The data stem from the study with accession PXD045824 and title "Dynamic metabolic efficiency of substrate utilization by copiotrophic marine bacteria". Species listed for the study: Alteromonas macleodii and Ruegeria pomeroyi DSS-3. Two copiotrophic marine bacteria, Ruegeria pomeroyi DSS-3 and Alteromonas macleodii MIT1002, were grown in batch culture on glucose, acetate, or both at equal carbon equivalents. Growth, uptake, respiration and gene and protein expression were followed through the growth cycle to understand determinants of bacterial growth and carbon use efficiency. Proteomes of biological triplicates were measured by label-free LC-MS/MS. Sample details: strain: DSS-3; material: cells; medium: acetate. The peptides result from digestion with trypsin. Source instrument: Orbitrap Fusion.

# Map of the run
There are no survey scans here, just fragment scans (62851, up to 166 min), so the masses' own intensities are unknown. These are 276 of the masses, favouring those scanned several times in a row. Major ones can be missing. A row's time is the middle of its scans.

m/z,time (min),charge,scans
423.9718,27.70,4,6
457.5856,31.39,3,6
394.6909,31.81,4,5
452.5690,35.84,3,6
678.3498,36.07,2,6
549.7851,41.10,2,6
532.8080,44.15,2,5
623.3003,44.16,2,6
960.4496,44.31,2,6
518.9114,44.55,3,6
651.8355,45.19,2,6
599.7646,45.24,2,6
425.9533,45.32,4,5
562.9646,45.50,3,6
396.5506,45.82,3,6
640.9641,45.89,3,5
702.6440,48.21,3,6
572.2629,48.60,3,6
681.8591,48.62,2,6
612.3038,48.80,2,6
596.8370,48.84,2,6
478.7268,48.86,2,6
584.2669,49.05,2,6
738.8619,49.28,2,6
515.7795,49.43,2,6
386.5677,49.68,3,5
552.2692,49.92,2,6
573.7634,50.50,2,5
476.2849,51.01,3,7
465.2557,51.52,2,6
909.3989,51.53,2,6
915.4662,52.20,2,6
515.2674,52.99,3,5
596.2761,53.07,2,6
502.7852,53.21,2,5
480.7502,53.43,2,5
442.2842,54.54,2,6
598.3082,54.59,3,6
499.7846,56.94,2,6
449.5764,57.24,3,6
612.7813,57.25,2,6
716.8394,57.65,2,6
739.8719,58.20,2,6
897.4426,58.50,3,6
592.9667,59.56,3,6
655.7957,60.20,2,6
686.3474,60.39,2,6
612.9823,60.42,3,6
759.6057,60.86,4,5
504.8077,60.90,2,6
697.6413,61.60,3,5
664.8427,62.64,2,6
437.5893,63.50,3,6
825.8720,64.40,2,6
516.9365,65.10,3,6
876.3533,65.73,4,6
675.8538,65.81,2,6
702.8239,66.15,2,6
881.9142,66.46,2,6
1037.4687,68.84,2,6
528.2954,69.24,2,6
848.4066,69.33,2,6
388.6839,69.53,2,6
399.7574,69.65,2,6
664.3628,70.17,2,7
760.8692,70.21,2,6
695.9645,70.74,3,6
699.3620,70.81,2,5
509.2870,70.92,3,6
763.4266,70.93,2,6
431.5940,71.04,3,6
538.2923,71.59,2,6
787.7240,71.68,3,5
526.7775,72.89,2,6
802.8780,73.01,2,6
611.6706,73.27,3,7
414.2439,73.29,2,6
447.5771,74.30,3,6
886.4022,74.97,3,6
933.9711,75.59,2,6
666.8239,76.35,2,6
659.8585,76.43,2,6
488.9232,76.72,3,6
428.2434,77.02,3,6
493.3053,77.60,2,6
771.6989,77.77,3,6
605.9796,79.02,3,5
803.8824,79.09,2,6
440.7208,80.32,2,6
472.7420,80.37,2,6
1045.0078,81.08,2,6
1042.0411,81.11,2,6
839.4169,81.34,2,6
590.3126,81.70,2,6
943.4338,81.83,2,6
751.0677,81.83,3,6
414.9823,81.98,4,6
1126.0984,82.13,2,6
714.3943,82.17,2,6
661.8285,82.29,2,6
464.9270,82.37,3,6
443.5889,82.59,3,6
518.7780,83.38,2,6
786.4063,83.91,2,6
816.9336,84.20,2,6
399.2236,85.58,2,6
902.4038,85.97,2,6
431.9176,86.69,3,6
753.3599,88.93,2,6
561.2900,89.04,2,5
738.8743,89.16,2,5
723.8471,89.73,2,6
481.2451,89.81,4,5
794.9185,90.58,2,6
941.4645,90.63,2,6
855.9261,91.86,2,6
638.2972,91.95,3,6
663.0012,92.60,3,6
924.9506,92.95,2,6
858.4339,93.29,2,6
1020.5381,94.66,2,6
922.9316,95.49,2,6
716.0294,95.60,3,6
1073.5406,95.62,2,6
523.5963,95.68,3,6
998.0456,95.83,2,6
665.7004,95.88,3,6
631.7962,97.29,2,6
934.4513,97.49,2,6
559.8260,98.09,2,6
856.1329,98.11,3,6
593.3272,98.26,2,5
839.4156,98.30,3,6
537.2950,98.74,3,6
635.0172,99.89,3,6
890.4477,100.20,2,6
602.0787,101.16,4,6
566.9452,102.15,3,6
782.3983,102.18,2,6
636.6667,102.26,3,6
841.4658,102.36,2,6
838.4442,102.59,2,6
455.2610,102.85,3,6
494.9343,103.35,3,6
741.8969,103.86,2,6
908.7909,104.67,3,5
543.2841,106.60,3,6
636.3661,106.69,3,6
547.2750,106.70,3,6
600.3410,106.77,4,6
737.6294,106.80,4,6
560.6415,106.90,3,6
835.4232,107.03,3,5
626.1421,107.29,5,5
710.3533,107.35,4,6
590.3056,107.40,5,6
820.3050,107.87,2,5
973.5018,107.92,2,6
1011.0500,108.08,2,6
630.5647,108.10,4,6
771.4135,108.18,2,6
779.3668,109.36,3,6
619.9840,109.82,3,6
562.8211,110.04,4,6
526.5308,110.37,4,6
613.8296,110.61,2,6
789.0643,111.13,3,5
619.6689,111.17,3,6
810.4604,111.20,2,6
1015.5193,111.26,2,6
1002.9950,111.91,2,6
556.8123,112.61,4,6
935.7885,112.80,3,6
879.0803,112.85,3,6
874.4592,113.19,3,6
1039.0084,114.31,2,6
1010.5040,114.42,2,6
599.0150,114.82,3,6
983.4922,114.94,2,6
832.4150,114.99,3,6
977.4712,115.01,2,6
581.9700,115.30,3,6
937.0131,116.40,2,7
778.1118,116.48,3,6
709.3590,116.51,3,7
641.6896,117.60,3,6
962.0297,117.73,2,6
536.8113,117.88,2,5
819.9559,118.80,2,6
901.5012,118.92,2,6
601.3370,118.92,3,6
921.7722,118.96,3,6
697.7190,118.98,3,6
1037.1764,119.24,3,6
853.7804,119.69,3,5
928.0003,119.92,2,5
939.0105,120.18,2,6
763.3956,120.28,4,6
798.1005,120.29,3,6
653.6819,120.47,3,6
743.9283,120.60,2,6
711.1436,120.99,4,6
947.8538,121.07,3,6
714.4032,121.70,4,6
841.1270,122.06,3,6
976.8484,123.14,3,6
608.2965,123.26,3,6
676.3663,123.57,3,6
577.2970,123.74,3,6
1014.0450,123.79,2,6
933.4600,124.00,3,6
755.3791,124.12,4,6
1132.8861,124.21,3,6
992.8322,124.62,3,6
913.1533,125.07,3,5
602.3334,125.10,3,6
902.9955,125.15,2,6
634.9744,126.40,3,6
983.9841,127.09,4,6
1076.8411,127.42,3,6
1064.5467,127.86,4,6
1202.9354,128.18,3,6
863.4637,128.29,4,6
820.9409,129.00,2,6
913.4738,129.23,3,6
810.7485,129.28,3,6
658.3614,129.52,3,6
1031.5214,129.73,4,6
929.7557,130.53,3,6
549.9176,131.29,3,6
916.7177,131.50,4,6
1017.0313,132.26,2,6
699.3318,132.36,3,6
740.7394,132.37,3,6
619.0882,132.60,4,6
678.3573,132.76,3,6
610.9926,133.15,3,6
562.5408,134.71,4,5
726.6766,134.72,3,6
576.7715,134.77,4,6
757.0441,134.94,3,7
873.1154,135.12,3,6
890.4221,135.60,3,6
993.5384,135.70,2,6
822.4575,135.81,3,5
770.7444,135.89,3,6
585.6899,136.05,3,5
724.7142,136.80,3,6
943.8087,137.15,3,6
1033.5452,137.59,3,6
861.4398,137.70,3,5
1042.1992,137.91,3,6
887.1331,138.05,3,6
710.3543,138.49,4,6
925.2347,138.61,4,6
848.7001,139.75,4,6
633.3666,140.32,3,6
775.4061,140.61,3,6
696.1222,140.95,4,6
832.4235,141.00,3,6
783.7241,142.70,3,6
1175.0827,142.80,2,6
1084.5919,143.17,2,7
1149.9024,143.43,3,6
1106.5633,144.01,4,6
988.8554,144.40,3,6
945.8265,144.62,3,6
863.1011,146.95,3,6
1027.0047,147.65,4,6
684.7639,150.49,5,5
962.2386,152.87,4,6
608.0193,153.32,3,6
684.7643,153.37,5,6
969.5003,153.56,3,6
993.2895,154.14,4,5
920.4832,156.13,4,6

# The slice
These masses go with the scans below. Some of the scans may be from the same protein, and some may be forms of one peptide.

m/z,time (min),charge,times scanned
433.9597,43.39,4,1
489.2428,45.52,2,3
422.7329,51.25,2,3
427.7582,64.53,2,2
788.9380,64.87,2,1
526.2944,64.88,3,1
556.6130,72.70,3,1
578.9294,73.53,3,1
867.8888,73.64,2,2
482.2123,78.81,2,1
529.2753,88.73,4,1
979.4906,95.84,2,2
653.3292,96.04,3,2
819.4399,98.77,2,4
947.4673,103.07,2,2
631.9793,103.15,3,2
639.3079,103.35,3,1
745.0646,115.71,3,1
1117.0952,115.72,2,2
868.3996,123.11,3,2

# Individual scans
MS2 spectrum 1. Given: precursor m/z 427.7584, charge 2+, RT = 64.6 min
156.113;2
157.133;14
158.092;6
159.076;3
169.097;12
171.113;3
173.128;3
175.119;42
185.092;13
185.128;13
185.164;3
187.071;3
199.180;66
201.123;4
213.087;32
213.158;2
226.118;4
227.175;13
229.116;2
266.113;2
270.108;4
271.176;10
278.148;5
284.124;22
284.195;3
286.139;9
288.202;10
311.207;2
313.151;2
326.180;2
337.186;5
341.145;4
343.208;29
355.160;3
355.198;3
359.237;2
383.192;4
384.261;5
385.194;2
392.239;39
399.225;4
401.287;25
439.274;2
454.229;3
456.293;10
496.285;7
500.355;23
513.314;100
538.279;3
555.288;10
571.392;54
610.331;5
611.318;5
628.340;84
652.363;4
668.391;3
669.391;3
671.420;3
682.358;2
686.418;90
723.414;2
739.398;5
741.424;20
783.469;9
Matched peaks: 175.119 y1 +R, 288.202 y2 +L, 401.287 y3 +L, 500.355 y4 +V, 571.392 y5 +A, 686.418 y6 +D, 783.469 y7 +P, 392.239 y7²⁺, 169.097 b2 +AP, 284.124 b3 +D, 355.160 b4 +A, 454.229 b5 +V, 158.092 y1-NH3, 271.176 y2-NH3, 384.261 y3-NH3, 669.391 y6-NH3, 266.113 b3-H2O, 159.076 DA-CO internal, 171.113 AV internal, 185.092 PD-CO internal, 185.164 VL-CO internal, 187.071 DA internal, 199.180 LL-CO internal, 213.087 PD internal, 213.158 VL internal, 227.175 LL internal, 284.195 AVL internal, 286.139 DAV internal, 383.192 PDAV internal, 399.225 DAVL internal
Call: APDAVLLR
Probability: 99%
Also possible: none close
From: Malate synthase G (glcB, Q5LPK9)

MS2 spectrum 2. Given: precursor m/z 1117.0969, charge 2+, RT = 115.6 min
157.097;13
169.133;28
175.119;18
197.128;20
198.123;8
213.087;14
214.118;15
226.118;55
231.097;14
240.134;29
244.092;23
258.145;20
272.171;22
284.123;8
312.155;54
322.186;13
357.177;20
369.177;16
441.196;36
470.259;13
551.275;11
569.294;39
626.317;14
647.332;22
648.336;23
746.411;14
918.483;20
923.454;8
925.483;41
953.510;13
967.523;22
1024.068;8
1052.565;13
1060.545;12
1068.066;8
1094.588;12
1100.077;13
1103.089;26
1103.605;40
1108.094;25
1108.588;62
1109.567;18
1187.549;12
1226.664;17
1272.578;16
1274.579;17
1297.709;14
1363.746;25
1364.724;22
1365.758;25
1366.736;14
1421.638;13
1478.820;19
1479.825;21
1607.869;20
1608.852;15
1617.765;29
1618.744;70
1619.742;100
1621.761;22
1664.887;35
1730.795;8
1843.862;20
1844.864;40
Matched peaks: 175.119 y1 +R, 925.483 y8, 1363.746 y12, 244.092 b3 +DGA, 357.177 b4 +L, 470.259 b5 +L
Call: DGALLVDGQPLIDPSKFAGYR with an M+1 precursor
Probability: 60%
Also possible: TPVRVC[Carbamidomethyl]RFWNAPPVLGHAR [10%]
More than one peptide fits the precursor and some of the fragments.
From: Malate synthase G (glcB, Q5LPK9), if the peptide is right

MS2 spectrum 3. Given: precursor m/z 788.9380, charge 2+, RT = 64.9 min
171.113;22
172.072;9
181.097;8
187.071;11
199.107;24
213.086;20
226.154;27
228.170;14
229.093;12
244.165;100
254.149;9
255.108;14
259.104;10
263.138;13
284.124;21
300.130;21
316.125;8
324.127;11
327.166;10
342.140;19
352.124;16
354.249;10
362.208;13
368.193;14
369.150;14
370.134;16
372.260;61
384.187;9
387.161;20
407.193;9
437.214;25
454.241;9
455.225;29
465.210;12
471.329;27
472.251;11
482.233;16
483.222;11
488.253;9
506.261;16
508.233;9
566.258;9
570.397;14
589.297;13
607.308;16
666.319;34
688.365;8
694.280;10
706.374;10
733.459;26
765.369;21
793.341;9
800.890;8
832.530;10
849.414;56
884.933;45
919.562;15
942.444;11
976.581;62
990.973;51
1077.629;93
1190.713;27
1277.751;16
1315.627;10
Matched peaks: 244.165 y2 +PK, 372.260 y3 +K, 471.329 y4 +V, 570.397 y5 +V, 733.459 y6 +Y, 832.530 y7 +V, 919.562 y8 +S, 976.581 y9 +G, 1077.629 y10 +T, 1190.713 y11 +L, 1277.751 y12 +S, 300.130 b4, 387.161 b5 +S, 226.154 y2-H2O, 354.249 y3-H2O, 369.150 b5-H2O, 370.134 b5-NH3, 482.233 b6-H2O, 483.222 b6-NH3, 172.072 GN internal, 228.170 VK internal, 229.093 GGN internal, 259.104 GNS internal, 263.138 VY internal, 316.125 GGNS internal, 362.208 VYV internal, 407.193 GSVY internal
Call: AGGNSLTGSVYVVKPK
Probability: 99%
Also possible: none close
From: Malate synthase G (glcB, Q5LPK9)

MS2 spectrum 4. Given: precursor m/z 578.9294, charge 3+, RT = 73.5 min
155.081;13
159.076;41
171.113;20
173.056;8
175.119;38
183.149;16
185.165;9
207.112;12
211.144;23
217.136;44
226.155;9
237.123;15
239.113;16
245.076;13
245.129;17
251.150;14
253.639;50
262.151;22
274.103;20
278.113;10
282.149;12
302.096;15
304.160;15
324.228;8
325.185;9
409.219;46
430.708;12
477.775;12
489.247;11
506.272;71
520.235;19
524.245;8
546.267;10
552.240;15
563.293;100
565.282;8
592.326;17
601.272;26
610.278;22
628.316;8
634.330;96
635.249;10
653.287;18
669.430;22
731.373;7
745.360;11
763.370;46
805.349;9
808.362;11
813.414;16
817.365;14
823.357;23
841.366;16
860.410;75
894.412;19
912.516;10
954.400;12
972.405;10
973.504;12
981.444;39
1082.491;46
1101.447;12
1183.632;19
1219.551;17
Matched peaks: 175.119 y1 +R, 262.151 y2 +S, 409.219 y3 +F, 506.272 y4 +P, 253.639 y4²⁺, 563.293 y5 +G, 282.149 y5²⁺, 634.330 y6 +A, 763.370 y7 +E, 894.412 y8 +M, 981.444 y9 +S, 1082.491 y10 +T, 1219.551 y11 +H, 610.278 y11²⁺, 817.365 y15²⁺, 159.076 b2 +TG, 274.103 b3 +D, 653.287 b6 +EIH, 841.366 b8 +TS, 972.405 b9 +M, 1101.447 b10 +E, 489.247 y4-NH3, 546.267 y5-NH3, 745.360 y7-H2O, 601.272 y11-H2O²⁺, 808.362 y15-H2O²⁺, 823.357 b8-H2O, 954.400 b9-H2O, 155.081 GP internal, 173.056 GD internal, 239.113 HT internal, 245.076 DE internal, 245.129 PF internal, 251.150 IH internal, 302.096 GDE internal
Call: TGDEIHTSMEAGPFSR
Probability: 99%
Also possible: none close
From: Malate synthase G (glcB, Q5LPK9)

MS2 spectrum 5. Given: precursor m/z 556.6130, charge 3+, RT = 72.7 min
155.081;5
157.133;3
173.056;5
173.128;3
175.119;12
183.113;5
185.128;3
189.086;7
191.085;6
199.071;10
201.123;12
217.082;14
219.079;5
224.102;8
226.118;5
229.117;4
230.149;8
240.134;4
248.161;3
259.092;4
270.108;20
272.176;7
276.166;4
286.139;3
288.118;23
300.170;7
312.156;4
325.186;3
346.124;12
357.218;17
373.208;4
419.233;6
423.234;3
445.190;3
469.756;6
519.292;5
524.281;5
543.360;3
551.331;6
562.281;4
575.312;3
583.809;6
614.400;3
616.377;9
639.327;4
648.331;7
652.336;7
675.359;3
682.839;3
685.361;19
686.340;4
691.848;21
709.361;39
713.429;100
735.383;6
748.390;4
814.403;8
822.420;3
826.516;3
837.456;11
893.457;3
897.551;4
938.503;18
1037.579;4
Matched peaks: 175.119 y1 +R, 276.166 y2 +T, 423.234 y3 +F, 524.281 y4 +T, 652.336 y6 +GA, 709.361 y7 +G, 837.456 y8 +K, 419.233 y8²⁺, 938.503 y9 +T, 469.756 y9²⁺, 1037.579 y10 +V, 519.292 y10²⁺, 583.809 y11²⁺ +E, 648.331 y12²⁺ +E, 691.848 y13²⁺ +S, 748.390 y14²⁺ +L, 173.056 b2 +GD, 286.139 b3 +L, 639.327 y12-H2O²⁺, 682.839 y13-H2O²⁺, 346.124 SEE internal, 445.190 DLSE internal
Call: GDLSEEVTKGGATFTR
Probability: 99%
Also possible: none close
From: Malate synthase G (glcB, Q5LPK9)
Likely interfering peptide: ESALPGAVLTR, charge 2, m/z 557.32; its peaks: 217.082 b2, 288.118 b3, 616.377 y6, 713.429 y7, 826.516 y8, 897.551 y9

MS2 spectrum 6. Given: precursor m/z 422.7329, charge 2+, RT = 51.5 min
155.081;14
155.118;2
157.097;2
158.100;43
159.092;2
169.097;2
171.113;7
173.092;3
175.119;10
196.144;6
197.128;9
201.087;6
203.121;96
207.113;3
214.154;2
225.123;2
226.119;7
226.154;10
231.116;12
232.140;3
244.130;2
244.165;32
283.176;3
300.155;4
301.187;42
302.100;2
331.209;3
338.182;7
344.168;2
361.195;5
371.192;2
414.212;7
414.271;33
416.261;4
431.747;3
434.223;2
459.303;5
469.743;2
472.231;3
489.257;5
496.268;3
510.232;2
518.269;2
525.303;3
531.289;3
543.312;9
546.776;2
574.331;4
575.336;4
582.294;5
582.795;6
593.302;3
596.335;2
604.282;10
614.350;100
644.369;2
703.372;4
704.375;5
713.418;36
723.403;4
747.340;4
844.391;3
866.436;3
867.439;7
Matched peaks: 244.165 y2 +PK, 301.187 y3 +G, 414.271 y4 +L, 543.312 y5 +E, 614.350 y6 +A, 713.418 y7 +V, 231.116 b2 +MV, 226.154 y2-H2O, 283.176 y3-H2O, 525.303 y5-H2O, 596.335 y6-H2O, 203.121 a2, 155.081 GP internal, 173.092 AE-CO internal, 201.087 AE internal, 300.155 VAE internal, 371.192 AELG internal
Call: MVAELGPK
Probability: 99%
Also possible: none close
From: Malate synthase G (glcB, Q5LPK9)
Likely interfering peptide: GIGPAYEDKVGR, charge 3, m/z 421.22; its peaks: 171.113 b2, 175.119 y1, 232.140 y2, 331.209 y3, 459.303 y4, 574.331 y5, 703.372 y6, 866.436 y7

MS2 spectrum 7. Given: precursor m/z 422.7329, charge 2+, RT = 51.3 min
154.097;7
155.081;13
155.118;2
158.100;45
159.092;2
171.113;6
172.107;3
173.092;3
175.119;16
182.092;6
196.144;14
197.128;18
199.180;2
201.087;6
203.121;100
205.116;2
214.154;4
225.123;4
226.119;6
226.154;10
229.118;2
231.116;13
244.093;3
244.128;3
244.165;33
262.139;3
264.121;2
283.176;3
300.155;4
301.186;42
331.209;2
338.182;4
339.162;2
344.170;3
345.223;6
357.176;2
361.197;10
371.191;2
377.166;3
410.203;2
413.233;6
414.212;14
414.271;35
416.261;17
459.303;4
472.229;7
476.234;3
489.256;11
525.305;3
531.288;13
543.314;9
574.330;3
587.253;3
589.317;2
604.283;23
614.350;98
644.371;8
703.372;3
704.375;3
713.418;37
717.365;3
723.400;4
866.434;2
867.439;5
The same precursor as scan 6 and at about the same time. Recurring here: scan 6's b2, y2, y3, y4, y5, y6 and y7.
Matched peaks: 244.165 y2 +PK, 301.186 y3 +G, 414.271 y4 +L, 543.314 y5 +E, 614.350 y6 +A, 713.418 y7 +V, 231.116 b2 +MV, 226.154 y2-H2O, 283.176 y3-H2O, 525.305 y5-H2O, 203.121 a2, 155.081 GP internal, 173.092 AE-CO internal, 201.087 AE internal, 300.155 VAE internal, 371.191 AELG internal
Call: MVAELGPK
Probability: 99%
Also possible: none close
From: Malate synthase G (glcB, Q5LPK9)
Likely interfering peptide: GIGPAYEDKVGR, charge 3, m/z 421.22; its peaks: 171.113 b2, 175.119 y1, 331.209 y3, 459.303 y4, 574.330 y5, 703.372 y6, 866.434 y7

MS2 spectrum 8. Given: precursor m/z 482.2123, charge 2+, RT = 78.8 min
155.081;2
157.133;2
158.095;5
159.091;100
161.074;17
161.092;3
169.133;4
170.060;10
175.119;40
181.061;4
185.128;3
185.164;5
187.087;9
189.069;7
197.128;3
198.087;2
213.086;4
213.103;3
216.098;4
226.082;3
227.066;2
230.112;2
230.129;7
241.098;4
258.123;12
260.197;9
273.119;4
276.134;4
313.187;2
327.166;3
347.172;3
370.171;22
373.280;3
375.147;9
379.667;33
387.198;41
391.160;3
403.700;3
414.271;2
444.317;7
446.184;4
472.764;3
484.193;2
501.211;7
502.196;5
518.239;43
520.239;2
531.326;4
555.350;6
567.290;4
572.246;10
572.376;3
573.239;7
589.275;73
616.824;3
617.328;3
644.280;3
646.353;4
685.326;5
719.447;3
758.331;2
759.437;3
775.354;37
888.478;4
Matched peaks: 175.119 y1 +R, 387.198 y3 +PD, 518.239 y4 +M, 589.275 y5 +A, 775.354 y6 +W, 189.069 b2 +GM, 375.147 b3 +W, 446.184 b4 +A, 158.095 y1-NH3, 273.119 y2-NH3, 370.171 y3-NH3, 501.211 y4-NH3, 572.246 y5-NH3, 758.331 y6-NH3, 379.667 y6-NH3²⁺, 161.074 a2, 213.086 PD internal, 230.129 WA-CO internal, 258.123 WA internal, 159.091 imm. W
Call: GMWAMPDR
Probability: 99%
Also possible: none close
From: Malate synthase G (glcB, Q5LPK9)
Likely interfering peptide: QDFQALIK, charge 2, m/z 481.77; its peaks: 260.197 y2, 373.280 y3, 391.160 b3, 444.317 y4, 572.376 y5, 719.447 y6

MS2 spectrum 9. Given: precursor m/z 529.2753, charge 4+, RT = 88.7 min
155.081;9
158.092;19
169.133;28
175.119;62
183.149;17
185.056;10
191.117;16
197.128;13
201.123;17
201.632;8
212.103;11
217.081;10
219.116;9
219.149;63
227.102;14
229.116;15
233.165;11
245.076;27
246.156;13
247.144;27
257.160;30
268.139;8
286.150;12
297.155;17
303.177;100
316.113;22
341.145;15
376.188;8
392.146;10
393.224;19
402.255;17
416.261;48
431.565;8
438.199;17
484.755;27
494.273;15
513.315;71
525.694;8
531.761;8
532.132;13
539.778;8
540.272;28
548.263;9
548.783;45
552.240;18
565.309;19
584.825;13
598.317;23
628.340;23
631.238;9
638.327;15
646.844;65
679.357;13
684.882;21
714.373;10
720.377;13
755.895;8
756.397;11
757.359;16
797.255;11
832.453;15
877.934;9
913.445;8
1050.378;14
Matched peaks: 175.119 y1 +R, 402.255 y3 +AR, 201.632 y3²⁺, 484.755 y9²⁺, 548.783 y10²⁺ +Q, 598.317 y11²⁺ +V, 646.844 y12²⁺ +P, 431.565 y12³⁺, 720.377 y13²⁺ +F, 755.895 y14²⁺ +A, 877.934 y16²⁺ +DE, 247.144 b2 +VF, 158.092 y1-NH3, 286.150 y5-NH3²⁺, 539.778 y10-H2O²⁺, 540.272 y10-NH3²⁺, 638.327 y12-NH3²⁺, 219.149 a2, 316.113 DEA internal, 376.188 FLD internal, 756.397 y14²⁺ M+1
Call: VFLDEAFPVQGVSHADARR
Probability: 99%
Also possible: none close
From: Malate synthase G (glcB, Q5LPK9)

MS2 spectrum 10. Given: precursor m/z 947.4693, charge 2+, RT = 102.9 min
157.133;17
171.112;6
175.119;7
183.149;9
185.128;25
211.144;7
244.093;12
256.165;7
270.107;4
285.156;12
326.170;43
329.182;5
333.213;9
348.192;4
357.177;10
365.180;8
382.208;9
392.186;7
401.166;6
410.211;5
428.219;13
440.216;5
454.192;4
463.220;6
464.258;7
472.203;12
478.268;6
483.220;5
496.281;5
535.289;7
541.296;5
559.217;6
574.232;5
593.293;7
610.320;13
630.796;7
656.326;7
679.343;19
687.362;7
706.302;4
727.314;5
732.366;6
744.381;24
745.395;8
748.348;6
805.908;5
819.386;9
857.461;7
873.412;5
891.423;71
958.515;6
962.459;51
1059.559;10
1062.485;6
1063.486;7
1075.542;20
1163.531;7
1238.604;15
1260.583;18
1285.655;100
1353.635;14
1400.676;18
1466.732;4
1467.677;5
Matched peaks: 333.213 y3 +SVK, 464.258 y4 +M, 535.289 y5 +A, 679.343 y7 +GS, 891.423 y9 +PD, 962.459 y10 +A, 1075.542 y11 +L, 1238.604 y12 +Y, 1353.635 y13 +D, 185.128 b2 +AL, 256.165 b3 +A, 541.296 b6 +GDL, 656.326 b7 +D, 819.386 b8 +Y, 873.412 y9-H2O, 157.133 a2, 244.093 AGD internal, 270.107 PDG internal, 348.192 YLA internal, 357.177 LAGD internal, 401.166 GDLD internal, 463.220 DYLA internal, 559.217 PDGSAM internal
Call: ALAGDLDYLAPDGSAMSVK
Probability: 99%
Also possible: none close
From: Malate synthase G (glcB, Q5LPK9)
Likely interfering peptide: LGNPLDPETTIGPMANVR, charge 2, m/z 947.99; its peaks: 171.112 b2, 175.119 y1, 285.156 b3, 382.208 b4, 610.320 b6, 687.362 y6, 744.381 y7, 857.461 y8, 958.515 y9, 1059.559 y10, 1285.655 y12, 1400.676 y13

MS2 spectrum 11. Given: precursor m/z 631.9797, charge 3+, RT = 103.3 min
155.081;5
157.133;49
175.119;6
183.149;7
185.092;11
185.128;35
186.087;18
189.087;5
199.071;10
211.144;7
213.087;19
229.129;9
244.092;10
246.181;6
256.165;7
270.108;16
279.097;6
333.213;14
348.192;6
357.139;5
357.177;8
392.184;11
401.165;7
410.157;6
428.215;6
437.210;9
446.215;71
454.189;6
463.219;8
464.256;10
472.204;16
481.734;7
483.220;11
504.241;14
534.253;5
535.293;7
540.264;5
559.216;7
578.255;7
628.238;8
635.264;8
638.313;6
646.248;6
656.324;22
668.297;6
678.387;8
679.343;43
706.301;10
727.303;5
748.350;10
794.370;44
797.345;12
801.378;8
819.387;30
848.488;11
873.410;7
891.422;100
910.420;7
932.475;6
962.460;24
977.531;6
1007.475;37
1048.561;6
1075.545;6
The same neutral mass as scan 10, in a different charge state and at about the same time. Recurring here: that scan's b8, y3, y4, y5, y7, y9, y10 and y11.
Matched peaks: 246.181 y2 +VK, 333.213 y3 +S, 464.256 y4 +M, 535.293 y5 +A, 679.343 y7 +GS, 794.370 y8 +D, 891.422 y9 +P, 446.215 y9²⁺, 962.460 y10 +A, 481.734 y10²⁺, 1075.545 y11 +L, 185.128 b2 +AL, 256.165 b3 +A, 428.215 b5 +GD, 656.324 b7 +LD, 819.387 b8 +Y, 932.475 b9 +L, 873.410 y9-H2O, 437.210 y9-H2O²⁺, 638.313 b7-H2O, 801.378 b8-H2O, 157.133 a2, 185.092 PD-CO internal, 213.087 PD internal, 244.092 AGD internal, 270.108 PDG internal, 279.097 DY internal, 348.192 YLA internal, 357.139 PDGS internal, 357.177 LAGD internal, 392.184 LDY internal, 401.165 GDLD internal, 463.219 DYLA internal, 559.216 PDGSAM internal
Call: ALAGDLDYLAPDGSAMSVK
Probability: 99%
Also possible: none close
From: Malate synthase G (glcB, Q5LPK9)

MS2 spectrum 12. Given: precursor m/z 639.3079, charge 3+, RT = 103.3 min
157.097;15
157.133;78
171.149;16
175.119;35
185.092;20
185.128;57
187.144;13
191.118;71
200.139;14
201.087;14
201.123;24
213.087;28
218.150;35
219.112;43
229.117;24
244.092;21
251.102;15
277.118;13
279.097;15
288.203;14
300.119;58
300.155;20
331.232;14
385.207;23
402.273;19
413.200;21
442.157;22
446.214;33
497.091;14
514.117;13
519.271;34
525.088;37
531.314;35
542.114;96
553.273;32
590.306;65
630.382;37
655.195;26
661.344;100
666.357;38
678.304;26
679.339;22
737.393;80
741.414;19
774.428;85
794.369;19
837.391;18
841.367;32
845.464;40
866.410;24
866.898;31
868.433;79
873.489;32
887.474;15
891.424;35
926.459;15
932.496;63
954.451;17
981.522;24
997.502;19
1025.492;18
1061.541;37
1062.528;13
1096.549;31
Matched peaks: 679.339 y7, 794.369 y8 +D, 891.424 y9 +P, 446.214 y9²⁺, 185.128 b2 +AL, 678.304 b7, 841.367 b8 +Y, 954.451 b9 +L, 1025.492 b10 +A, 157.133 a2, 926.459 a9, 244.092 AGD internal
Call: ALAGDLDYLAPDGSAMSVK + a sodium ion in place of a proton (+21.982 Da) (site open)
Probability: 40%
Also possible: none close
From: Malate synthase G (glcB, Q5LPK9), if the peptide is right

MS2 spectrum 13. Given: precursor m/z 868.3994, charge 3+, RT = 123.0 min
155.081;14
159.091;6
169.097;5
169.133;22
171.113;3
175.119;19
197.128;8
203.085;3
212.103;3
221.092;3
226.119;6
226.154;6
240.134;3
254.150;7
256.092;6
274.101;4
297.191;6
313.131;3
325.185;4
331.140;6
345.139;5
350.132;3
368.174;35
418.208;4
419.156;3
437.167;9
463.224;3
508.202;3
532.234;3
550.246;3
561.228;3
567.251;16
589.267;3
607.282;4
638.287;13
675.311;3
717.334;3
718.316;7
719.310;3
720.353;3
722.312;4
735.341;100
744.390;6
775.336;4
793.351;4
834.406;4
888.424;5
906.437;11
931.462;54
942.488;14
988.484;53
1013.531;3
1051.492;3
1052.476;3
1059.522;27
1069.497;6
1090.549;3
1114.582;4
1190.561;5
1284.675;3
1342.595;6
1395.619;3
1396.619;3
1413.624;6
Matched peaks: 175.119 y1 +R, 567.251 y5, 638.287 y6 +A, 735.341 y7 +P, 368.174 y7²⁺, 834.406 y8 +V, 931.462 y9 +P, 988.484 y10 +G, 1059.522 y11 +A, 1190.561 y12 +M, 331.140 b3 +WGS, 607.282 b5 +LY, 722.312 b6 +D, 793.351 b7 +A, 906.437 b8 +L, 1069.497 b9 +Y, 1342.595 b12 +GTD, 1413.624 b13 +A, 717.334 y7-H2O, 718.316 y7-NH3, 313.131 b3-H2O, 775.336 b7-H2O, 888.424 b8-H2O, 1051.492 b9-H2O, 1395.619 b13-H2O, 155.081 GP internal, 169.097 PA internal, 169.133 PV-CO internal, 197.128 PV internal, 203.085 AM internal, 221.092 YG internal, 226.119 AGP internal, 254.150 GPV internal, 256.092 GTD-H2O internal, 274.101 GTD internal, 325.185 AGPV internal, 345.139 GTDA internal, 350.132 YDA internal, 419.156 TDAM internal, 437.167 YGTD internal, 561.228 PAGGYD internal, 159.091 imm. W, 1396.619 b13-H2O M+1
Call: WGSLYDALYGTDAMAGPVPAGGYDR
Probability: 99%
Also possible: none close
From: Malate synthase G (glcB, Q5LPK9)

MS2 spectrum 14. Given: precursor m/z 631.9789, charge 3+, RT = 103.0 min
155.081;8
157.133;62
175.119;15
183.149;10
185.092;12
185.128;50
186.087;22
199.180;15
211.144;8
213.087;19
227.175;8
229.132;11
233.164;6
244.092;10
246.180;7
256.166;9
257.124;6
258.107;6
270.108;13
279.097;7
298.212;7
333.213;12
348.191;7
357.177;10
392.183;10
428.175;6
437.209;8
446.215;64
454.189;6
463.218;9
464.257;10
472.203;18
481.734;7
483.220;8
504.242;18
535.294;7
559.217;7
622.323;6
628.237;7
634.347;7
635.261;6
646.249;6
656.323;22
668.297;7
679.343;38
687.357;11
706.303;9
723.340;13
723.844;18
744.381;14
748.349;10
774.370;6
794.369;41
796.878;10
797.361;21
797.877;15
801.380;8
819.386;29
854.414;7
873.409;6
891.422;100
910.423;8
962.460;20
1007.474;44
The same precursor as scan 11 and at about the same time. Recurring here: that scan's y4, y5, y7, y8, y9, y9²⁺, y10 and y10²⁺.
Matched peaks: 246.180 y2 +VK, 333.213 y3 +S, 464.257 y4 +M, 535.294 y5 +A, 622.323 y6 +S, 679.343 y7 +G, 794.369 y8 +D, 891.422 y9 +P, 446.215 y9²⁺, 962.460 y10 +A, 481.734 y10²⁺, 185.128 b2 +AL, 256.166 b3 +A, 656.323 b7, 819.386 b8 +Y, 873.409 y9-H2O, 437.209 y9-H2O²⁺, 801.380 b8-H2O, 157.133 a2, 185.092 PD-CO internal, 213.087 PD internal, 244.092 AGD internal, 270.108 PDG internal, 279.097 DY internal, 348.191 YLA internal, 357.177 LAGD internal, 392.183 LDY internal, 428.175 PDGSA internal, 463.218 DYLA internal, 559.217 PDGSAM internal
Call: ALAGDLDYLAPDGSAMSVK
Probability: 99%
Also possible: none close
From: Malate synthase G (glcB, Q5LPK9)

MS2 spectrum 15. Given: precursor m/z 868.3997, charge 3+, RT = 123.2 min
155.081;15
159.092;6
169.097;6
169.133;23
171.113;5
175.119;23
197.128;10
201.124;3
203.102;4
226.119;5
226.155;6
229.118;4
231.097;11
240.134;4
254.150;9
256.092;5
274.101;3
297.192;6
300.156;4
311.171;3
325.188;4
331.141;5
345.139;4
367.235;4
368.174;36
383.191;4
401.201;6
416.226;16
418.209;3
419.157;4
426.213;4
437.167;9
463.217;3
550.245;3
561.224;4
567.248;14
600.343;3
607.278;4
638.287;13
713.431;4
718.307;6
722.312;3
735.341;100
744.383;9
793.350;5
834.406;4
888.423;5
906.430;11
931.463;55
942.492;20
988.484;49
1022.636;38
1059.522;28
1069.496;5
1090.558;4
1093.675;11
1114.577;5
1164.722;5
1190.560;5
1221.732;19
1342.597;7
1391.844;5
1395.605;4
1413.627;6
Same precursor as scan 13 and at about the same time. Recurring here: that scan's y6, y7, y7²⁺, y8, y9, y10, y11 and y12.
Matched peaks: 175.119 y1 +R, 567.248 y5, 638.287 y6 +A, 735.341 y7 +P, 368.174 y7²⁺, 834.406 y8 +V, 931.463 y9 +P, 988.484 y10 +G, 1059.522 y11 +A, 1190.560 y12 +M, 331.141 b3 +WGS, 722.312 b6 +LYD, 793.350 b7 +A, 906.430 b8 +L, 1069.496 b9 +Y, 1342.597 b12 +GTD, 1413.627 b13 +A, 718.307 y7-NH3, 426.213 b4-H2O, 888.423 b8-H2O, 1395.605 b13-H2O, 155.081 GP internal, 169.097 PA internal, 169.133 PV-CO internal, 197.128 PV internal, 201.124 SL internal, 226.119 AGP internal, 254.150 GPV internal, 256.092 GTD-H2O internal, 274.101 GTD internal, 300.156 DAL internal, 325.188 AGPV internal, 345.139 GTDA internal, 419.157 TDAM internal, 437.167 YGTD internal, 463.217 LYDA internal, 159.092 imm. W
Call: WGSLYDALYGTDAMAGPVPAGGYDR
Probability: 99%
Also possible: none close
From: Malate synthase G (glcB, Q5LPK9)

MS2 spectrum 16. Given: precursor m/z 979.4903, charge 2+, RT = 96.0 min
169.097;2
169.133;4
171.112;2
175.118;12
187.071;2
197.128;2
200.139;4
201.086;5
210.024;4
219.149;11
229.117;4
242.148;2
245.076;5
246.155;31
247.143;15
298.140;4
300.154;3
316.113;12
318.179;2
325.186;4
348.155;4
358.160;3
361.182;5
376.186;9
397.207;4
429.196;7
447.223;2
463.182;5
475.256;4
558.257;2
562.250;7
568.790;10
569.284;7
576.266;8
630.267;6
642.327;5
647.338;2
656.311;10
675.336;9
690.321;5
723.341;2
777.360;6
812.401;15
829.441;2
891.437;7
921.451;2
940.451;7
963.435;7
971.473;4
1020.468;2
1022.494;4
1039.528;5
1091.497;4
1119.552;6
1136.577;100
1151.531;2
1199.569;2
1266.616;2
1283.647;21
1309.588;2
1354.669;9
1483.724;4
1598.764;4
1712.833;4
Compared with scan 9, this peptide measures about 156.11 Da lighter. Shared peaks include that scan's b2 and y1. Shifted by that mass, divided by the ion's charge: that scan's y3 to 246.155 (y2 here), y12²⁺ to 568.790 (y11²⁺ here), y13²⁺ to 642.327 (y12²⁺ here).
Matched peaks: 175.118 y1 +R, 246.155 y2 +A, 361.182 y3 +D, 569.284 y5 +HA, 656.311 y6 +S, 812.401 y8 +GV, 940.451 y9 +Q, 1039.528 y10 +V, 1136.577 y11 +P, 568.790 y11²⁺, 1283.647 y12 +F, 642.327 y12²⁺, 1354.669 y13 +A, 1483.724 y14 +E, 1598.764 y15 +D, 247.143 b2 +VF, 475.256 b4 +LD, 675.336 b6 +EA, 1712.833 b16, 1022.494 y10-NH3, 1119.552 y11-NH3, 1266.616 y12-NH3, 921.451 y17-NH3²⁺, 219.149 a2, 647.338 a6, 169.133 PV-CO internal, 187.071 AD internal, 197.128 PV internal, 201.086 EA internal, 229.117 LD internal, 245.076 DE internal, 316.113 DEA internal, 325.186 PVQ internal, 348.155 EAF internal, 358.160 LDE internal, 376.186 FLD internal, 429.196 LDEA internal, 463.182 DEAF internal
Call: VFLDEAFPVQGVSHADAR
Probability: 99%
Also possible: none close
From: Malate synthase G (glcB, Q5LPK9)

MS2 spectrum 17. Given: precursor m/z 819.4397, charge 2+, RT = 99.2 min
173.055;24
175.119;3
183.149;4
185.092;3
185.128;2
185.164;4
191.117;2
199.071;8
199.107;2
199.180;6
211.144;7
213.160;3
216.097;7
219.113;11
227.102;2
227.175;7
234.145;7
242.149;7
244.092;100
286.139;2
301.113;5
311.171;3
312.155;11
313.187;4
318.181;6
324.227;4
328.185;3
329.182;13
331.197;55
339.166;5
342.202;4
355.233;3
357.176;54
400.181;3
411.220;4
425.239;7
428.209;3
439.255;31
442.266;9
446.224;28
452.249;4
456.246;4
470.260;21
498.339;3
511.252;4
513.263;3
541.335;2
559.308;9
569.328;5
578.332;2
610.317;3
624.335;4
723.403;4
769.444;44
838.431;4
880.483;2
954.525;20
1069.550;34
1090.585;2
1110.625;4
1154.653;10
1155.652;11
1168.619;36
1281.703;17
Matched peaks: 234.145 y2 +SK, 331.197 y3 +P, 446.224 y4 +D, 559.308 y5 +I, 769.444 y7 +PL, 954.525 y9 +GQ, 1069.550 y10 +D, 1168.619 y11 +V, 1281.703 y12 +L, 173.055 b2 +DG, 244.092 b3 +A, 357.176 b4 +L, 470.260 b5 +L, 569.328 b6 +V, 313.187 y3-H2O, 428.209 y4-H2O, 880.483 y8-NH3, 339.166 b4-H2O, 452.249 b5-H2O, 216.097 a3, 329.182 a4, 442.266 a5, 541.335 a6, 183.149 PL-CO internal, 185.092 PS internal, 185.128 AL internal, 185.164 LV-CO internal, 199.180 LL-CO internal, 211.144 PL internal, 213.160 LV internal, 227.175 LL internal, 242.149 GAL internal, 301.113 DGQ internal, 324.227 PLI internal, 328.185 LVD internal, 342.202 LID internal, 355.233 GALL internal, 400.181 VDGQ internal, 439.255 PLID internal
Call: DGALLVDGQPLIDPSK
Probability: 99%
Also possible: none close
From: Malate synthase G (glcB, Q5LPK9)

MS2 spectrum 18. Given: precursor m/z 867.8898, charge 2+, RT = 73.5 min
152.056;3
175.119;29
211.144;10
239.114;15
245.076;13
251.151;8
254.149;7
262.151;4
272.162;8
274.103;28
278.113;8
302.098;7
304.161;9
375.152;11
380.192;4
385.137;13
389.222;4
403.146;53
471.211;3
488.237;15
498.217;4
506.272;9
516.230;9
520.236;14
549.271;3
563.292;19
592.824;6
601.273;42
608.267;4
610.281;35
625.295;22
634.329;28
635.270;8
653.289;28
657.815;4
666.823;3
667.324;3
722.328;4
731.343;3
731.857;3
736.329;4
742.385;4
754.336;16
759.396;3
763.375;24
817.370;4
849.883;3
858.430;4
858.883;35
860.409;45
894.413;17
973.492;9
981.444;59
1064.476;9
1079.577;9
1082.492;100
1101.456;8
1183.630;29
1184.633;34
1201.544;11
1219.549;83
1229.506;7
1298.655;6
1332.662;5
Same neutral mass as scan 4, in a different charge state and at about the same time. Recurring here: that scan's y6, y7, y8, y9, y10, y11, y11²⁺ and y15²⁺.
Matched peaks: 175.119 y1 +R, 262.151 y2 +S, 506.272 y4 +PF, 563.292 y5 +G, 634.329 y6 +A, 763.375 y7 +E, 894.413 y8 +M, 981.444 y9 +S, 1082.492 y10 +T, 1219.549 y11 +H, 610.281 y11²⁺, 666.823 y12²⁺ +I, 731.343 y13²⁺ +E, 817.370 y15²⁺ +GD, 274.103 b3 +TGD, 403.146 b4 +E, 516.230 b5 +I, 653.289 b6 +H, 754.336 b7 +T, 1101.456 b10 +SME, 1229.506 b12 +AG, 1064.476 y10-H2O, 1201.544 y11-H2O, 601.273 y11-H2O²⁺, 657.815 y12-H2O²⁺, 385.137 b4-H2O, 498.217 b5-H2O, 736.329 b7-H2O, 375.152 a4, 488.237 a5, 625.295 a6, 858.883 p-H2O²⁺, 239.114 HT internal, 245.076 DE internal, 251.151 IH internal, 302.098 GDE internal, 380.192 EIH internal, 667.324 y12²⁺ M+1
Call: TGDEIHTSMEAGPFSR
Probability: 99%
Also possible: none close
From: Malate synthase G (glcB, Q5LPK9)
Likely interfering peptide: LGTYNPLLPKDSEER, charge 2, m/z 866.45; its peaks: 272.162 b3, 304.161 y2, 520.236 y4, 860.409 y7, 973.492 y8, 1183.630 y10

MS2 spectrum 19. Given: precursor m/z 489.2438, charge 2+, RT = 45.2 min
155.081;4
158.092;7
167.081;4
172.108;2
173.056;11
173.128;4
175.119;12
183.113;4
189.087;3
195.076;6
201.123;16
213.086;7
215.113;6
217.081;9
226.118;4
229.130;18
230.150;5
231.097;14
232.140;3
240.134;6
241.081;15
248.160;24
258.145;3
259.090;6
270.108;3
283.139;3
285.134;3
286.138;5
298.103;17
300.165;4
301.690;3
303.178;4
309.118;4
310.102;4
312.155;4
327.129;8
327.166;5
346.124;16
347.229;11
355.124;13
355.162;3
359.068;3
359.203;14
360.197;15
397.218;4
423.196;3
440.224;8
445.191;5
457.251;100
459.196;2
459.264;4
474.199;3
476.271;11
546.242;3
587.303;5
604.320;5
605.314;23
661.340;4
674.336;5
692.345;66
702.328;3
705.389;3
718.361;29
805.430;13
Against scan 5, this peptide measures about 690.34 Da lighter. Recurring here: that scan's b2 and b3. Shifted by that mass: scan 5's y9 to 248.160 (y2 here), y10 to 347.229 (y3 here).
Matched peaks: 248.160 y2 +TK, 347.229 y3 +V, 476.271 y4 +E, 605.314 y5 +E, 692.345 y6 +S, 805.430 y7 +L, 173.056 b2 +GD, 286.138 b3 +L, 230.150 y2-H2O, 587.303 y5-H2O, 674.336 y6-H2O, 355.162 b4-H2O, 258.145 a3, 346.124 SEE internal, 445.191 DLSE internal
Call: GDLSEEVTK
Probability: 99%
Also possible: none close
From: Malate synthase G (glcB, Q5LPK9)
Likely interfering peptide: EEGGFPGAGR, charge 2, m/z 488.73; its peaks: 175.119 y1, 232.140 y2, 259.090 b2, 303.178 y3, 360.197 y4, 457.251 y5, 604.320 y6, 661.340 y7, 718.361 y8

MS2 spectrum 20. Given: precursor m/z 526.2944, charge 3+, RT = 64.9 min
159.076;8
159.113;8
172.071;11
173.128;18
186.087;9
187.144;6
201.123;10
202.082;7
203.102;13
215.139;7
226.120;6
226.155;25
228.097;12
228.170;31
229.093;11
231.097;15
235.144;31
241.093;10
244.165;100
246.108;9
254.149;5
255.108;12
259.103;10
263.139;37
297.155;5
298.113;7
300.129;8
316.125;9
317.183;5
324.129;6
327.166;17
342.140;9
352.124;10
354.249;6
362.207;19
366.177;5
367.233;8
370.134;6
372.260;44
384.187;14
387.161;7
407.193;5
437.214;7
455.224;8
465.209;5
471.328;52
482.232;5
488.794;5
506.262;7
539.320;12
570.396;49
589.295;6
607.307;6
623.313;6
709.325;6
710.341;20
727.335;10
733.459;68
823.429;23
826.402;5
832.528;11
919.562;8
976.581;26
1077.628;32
Same neutral mass as scan 3, in a different charge state and at about the same time. Recurring here: that scan's y3, y4, y5, y6, y7, y8, y9 and y10.
Matched peaks: 244.165 y2 +PK, 372.260 y3 +K, 471.328 y4 +V, 570.396 y5 +V, 733.459 y6 +Y, 367.233 y6²⁺, 832.528 y7 +V, 919.562 y8 +S, 976.581 y9 +G, 488.794 y9²⁺, 1077.628 y10 +T, 539.320 y10²⁺, 186.087 b3 +AGG, 300.129 b4 +N, 387.161 b5 +S, 226.155 y2-H2O, 354.249 y3-H2O, 370.134 b5-NH3, 482.232 b6-H2O, 727.335 b9-H2O, 826.402 b10-H2O, 159.076 TG internal, 172.071 GN internal, 173.128 SL-CO internal, 187.144 LT-CO internal, 201.123 SL internal, 202.082 NS internal, 215.139 LT internal, 228.097 TGS-H2O internal, 228.170 VK internal, 229.093 GGN internal, 235.144 VY-CO internal, 241.093 GNS-H2O internal, 246.108 TGS internal, 259.103 GNS internal, 263.139 VY internal, 316.125 GGNS internal, 362.207 VYV internal, 407.193 GSVY internal
Call: AGGNSLTGSVYVVKPK
Probability: 99%
Also possible: none close
From: Malate synthase G (glcB, Q5LPK9)

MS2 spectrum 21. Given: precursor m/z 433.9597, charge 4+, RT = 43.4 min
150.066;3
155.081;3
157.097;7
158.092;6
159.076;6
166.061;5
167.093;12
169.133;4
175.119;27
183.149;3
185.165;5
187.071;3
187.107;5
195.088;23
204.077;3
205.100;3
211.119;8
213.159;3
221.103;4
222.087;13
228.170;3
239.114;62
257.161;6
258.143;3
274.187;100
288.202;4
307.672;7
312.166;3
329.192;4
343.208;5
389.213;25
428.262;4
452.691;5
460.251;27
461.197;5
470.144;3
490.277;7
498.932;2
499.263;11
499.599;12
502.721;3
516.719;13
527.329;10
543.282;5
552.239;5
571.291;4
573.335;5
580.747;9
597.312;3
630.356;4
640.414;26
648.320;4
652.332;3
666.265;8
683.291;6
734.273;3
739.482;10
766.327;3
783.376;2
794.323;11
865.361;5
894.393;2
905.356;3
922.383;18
Matched peaks: 175.119 y1 +R, 274.187 y2 +V, 389.213 y3 +D, 460.251 y4 +A, 573.335 y5 +L, 630.356 y6 +G, 239.114 b2 +TH, 452.691 b8²⁺, 516.719 b9²⁺ +Q, 552.239 b10²⁺ +A, 580.747 b11²⁺ +G, 158.092 y1-NH3, 257.161 y2-NH3, 221.103 b2-H2O, 211.119 a2, 157.097 VG internal, 159.076 AD-CO internal, 187.071 AD internal, 470.144 GC[Carbamidomethyl]HD internal, 666.265 PVGC[Carbamidomethyl]HD internal
Call: THPVGC[Carbamidomethyl]HDQAGLADVR
Probability: 99%
Also possible: none close
From: Malate synthase G (glcB, Q5LPK9)
Likely interfering peptide: KVIVVPGR, charge 2, m/z 434.29; its peaks: 228.170 b2, 329.192 y3, 428.262 y4, 527.329 y5, 640.414 y6, 739.482 y7

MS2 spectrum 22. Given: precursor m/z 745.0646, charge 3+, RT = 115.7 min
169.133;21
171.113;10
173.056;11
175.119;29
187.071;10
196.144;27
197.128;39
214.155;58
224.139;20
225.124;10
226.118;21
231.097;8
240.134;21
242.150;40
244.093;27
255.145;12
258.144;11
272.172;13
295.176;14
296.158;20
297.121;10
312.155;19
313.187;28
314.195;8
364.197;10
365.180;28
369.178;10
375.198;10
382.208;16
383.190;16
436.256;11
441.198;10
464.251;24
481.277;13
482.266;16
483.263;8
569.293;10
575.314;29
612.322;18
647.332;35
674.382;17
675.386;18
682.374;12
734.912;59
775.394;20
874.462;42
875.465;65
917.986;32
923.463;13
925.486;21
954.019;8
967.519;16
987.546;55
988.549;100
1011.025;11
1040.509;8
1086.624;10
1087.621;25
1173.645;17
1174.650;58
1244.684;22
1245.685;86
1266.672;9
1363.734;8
Matched peaks: 175.119 y1 +R, 925.486 y8, 1040.509 y9 +D, 1266.672 y11 +LI, 1363.734 y12 +P, 682.374 y12²⁺, 173.056 b2 +DG, 244.093 b3 +A, 1174.650 b12-H2O
Call: DGALLVDGQPLIDPSKFAGYR with an M+1 precursor
Probability: 55%
Also possible: none close
From: Malate synthase G (glcB, Q5LPK9), if the peptide is right

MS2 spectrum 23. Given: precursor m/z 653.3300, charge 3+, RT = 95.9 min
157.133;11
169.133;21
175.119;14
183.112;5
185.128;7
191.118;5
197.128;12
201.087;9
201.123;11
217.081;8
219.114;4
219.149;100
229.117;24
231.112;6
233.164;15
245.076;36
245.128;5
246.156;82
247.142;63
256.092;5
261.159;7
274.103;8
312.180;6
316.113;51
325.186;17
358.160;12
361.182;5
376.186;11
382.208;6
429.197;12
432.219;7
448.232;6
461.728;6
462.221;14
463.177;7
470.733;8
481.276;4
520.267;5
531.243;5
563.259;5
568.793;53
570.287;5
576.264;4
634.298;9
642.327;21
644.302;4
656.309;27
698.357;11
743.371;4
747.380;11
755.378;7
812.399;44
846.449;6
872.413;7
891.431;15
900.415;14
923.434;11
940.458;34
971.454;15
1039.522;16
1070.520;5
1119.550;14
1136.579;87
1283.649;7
Same neutral mass as scan 16, at another charge and at about the same time. The peaks in common include scan 16's y6, y8, y9, y10, y11, y11²⁺, y12 and y12²⁺.
Matched peaks: 175.119 y1 +R, 246.156 y2 +A, 361.182 y3 +D, 432.219 y4 +A, 656.309 y6 +SH, 755.378 y7 +V, 812.399 y8 +G, 940.458 y9 +Q, 470.733 y9²⁺, 1039.522 y10 +V, 520.267 y10²⁺, 1136.579 y11 +P, 568.793 y11²⁺, 1283.649 y12 +F, 642.327 y12²⁺, 247.142 b2 +VF, 923.434 y9-NH3, 461.728 y9-H2O²⁺, 462.221 y9-NH3²⁺, 1119.550 y11-NH3, 219.149 a2, 169.133 PV-CO internal, 191.118 AF-CO internal, 197.128 PV internal, 201.087 EA internal, 201.123 LD-CO internal, 217.081 DE-CO internal, 219.114 AF internal, 229.117 LD internal, 233.164 FL-CO internal, 245.076 DE internal, 245.128 FP internal, 261.159 FL internal, 316.113 DEA internal, 325.186 PVQ internal, 358.160 LDE internal, 376.186 FLD internal, 382.208 PVQG internal, 429.197 LDEA internal, 481.276 PVQGV internal
Call: VFLDEAFPVQGVSHADAR
Probability: 99%
Also possible: none close
From: Malate synthase G (glcB, Q5LPK9)
Likely interfering peptide: QFGDTLVEVASDGSIEHR, charge 3, m/z 653.98; its peaks: 312.180 y2, 698.357 y6, 900.415 y8, 971.454 y9, 1070.520 y10

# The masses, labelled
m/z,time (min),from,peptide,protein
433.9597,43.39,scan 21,THPVGC[Carbamidomethyl]HDQAGLADVR,glcB
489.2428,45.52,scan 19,GDLSEEVTK,glcB
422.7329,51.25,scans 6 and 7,MVAELGPK,glcB
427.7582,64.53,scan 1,APDAVLLR,glcB
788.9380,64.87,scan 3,AGGNSLTGSVYVVKPK,glcB
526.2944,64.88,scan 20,AGGNSLTGSVYVVKPK,glcB
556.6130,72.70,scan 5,GDLSEEVTKGGATFTR,glcB
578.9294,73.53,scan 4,TGDEIHTSMEAGPFSR,glcB
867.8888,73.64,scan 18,TGDEIHTSMEAGPFSR,glcB
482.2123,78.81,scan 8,GMWAMPDR,glcB
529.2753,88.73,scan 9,VFLDEAFPVQGVSHADARR,glcB
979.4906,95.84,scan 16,VFLDEAFPVQGVSHADAR,glcB
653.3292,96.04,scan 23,VFLDEAFPVQGVSHADAR,glcB
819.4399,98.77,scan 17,DGALLVDGQPLIDPSK,glcB
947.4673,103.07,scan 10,ALAGDLDYLAPDGSAMSVK,glcB
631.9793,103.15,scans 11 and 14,ALAGDLDYLAPDGSAMSVK,glcB
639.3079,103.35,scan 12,"ALAGDLDYLAPDGSAMSVK, carrying a sodium ion in place of a proton (+21.982 Da) at an undetermined site (only a guess)","glcB, if the peptide is right"
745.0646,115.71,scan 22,DGALLVDGQPLIDPSKFAGYR with an M+1 precursor (uncertain),"glcB, if the peptide is right"
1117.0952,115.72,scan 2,DGALLVDGQPLIDPSKFAGYR with an M+1 precursor (uncertain),"glcB, if the peptide is right"
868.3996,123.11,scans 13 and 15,WGSLYDALYGTDAMAGPVPAGGYDR,glcB

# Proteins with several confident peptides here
- Scans 1, 3, 4, 5, 6, 7, 8, 9, 10, 11, 13, 14, 15, 16, 17, 18, 19, 20, 21 and 23: 13 peptides of Malate synthase G (glcB, Q5LPK9). These scans cover residues 42-49, 135-159, 171-189, 194-209, 219-226, 239-254, 290-324, 372-387, 452-467 and 502-509 of its 715 residues. Scans 2, 12 and 22 may belong here too.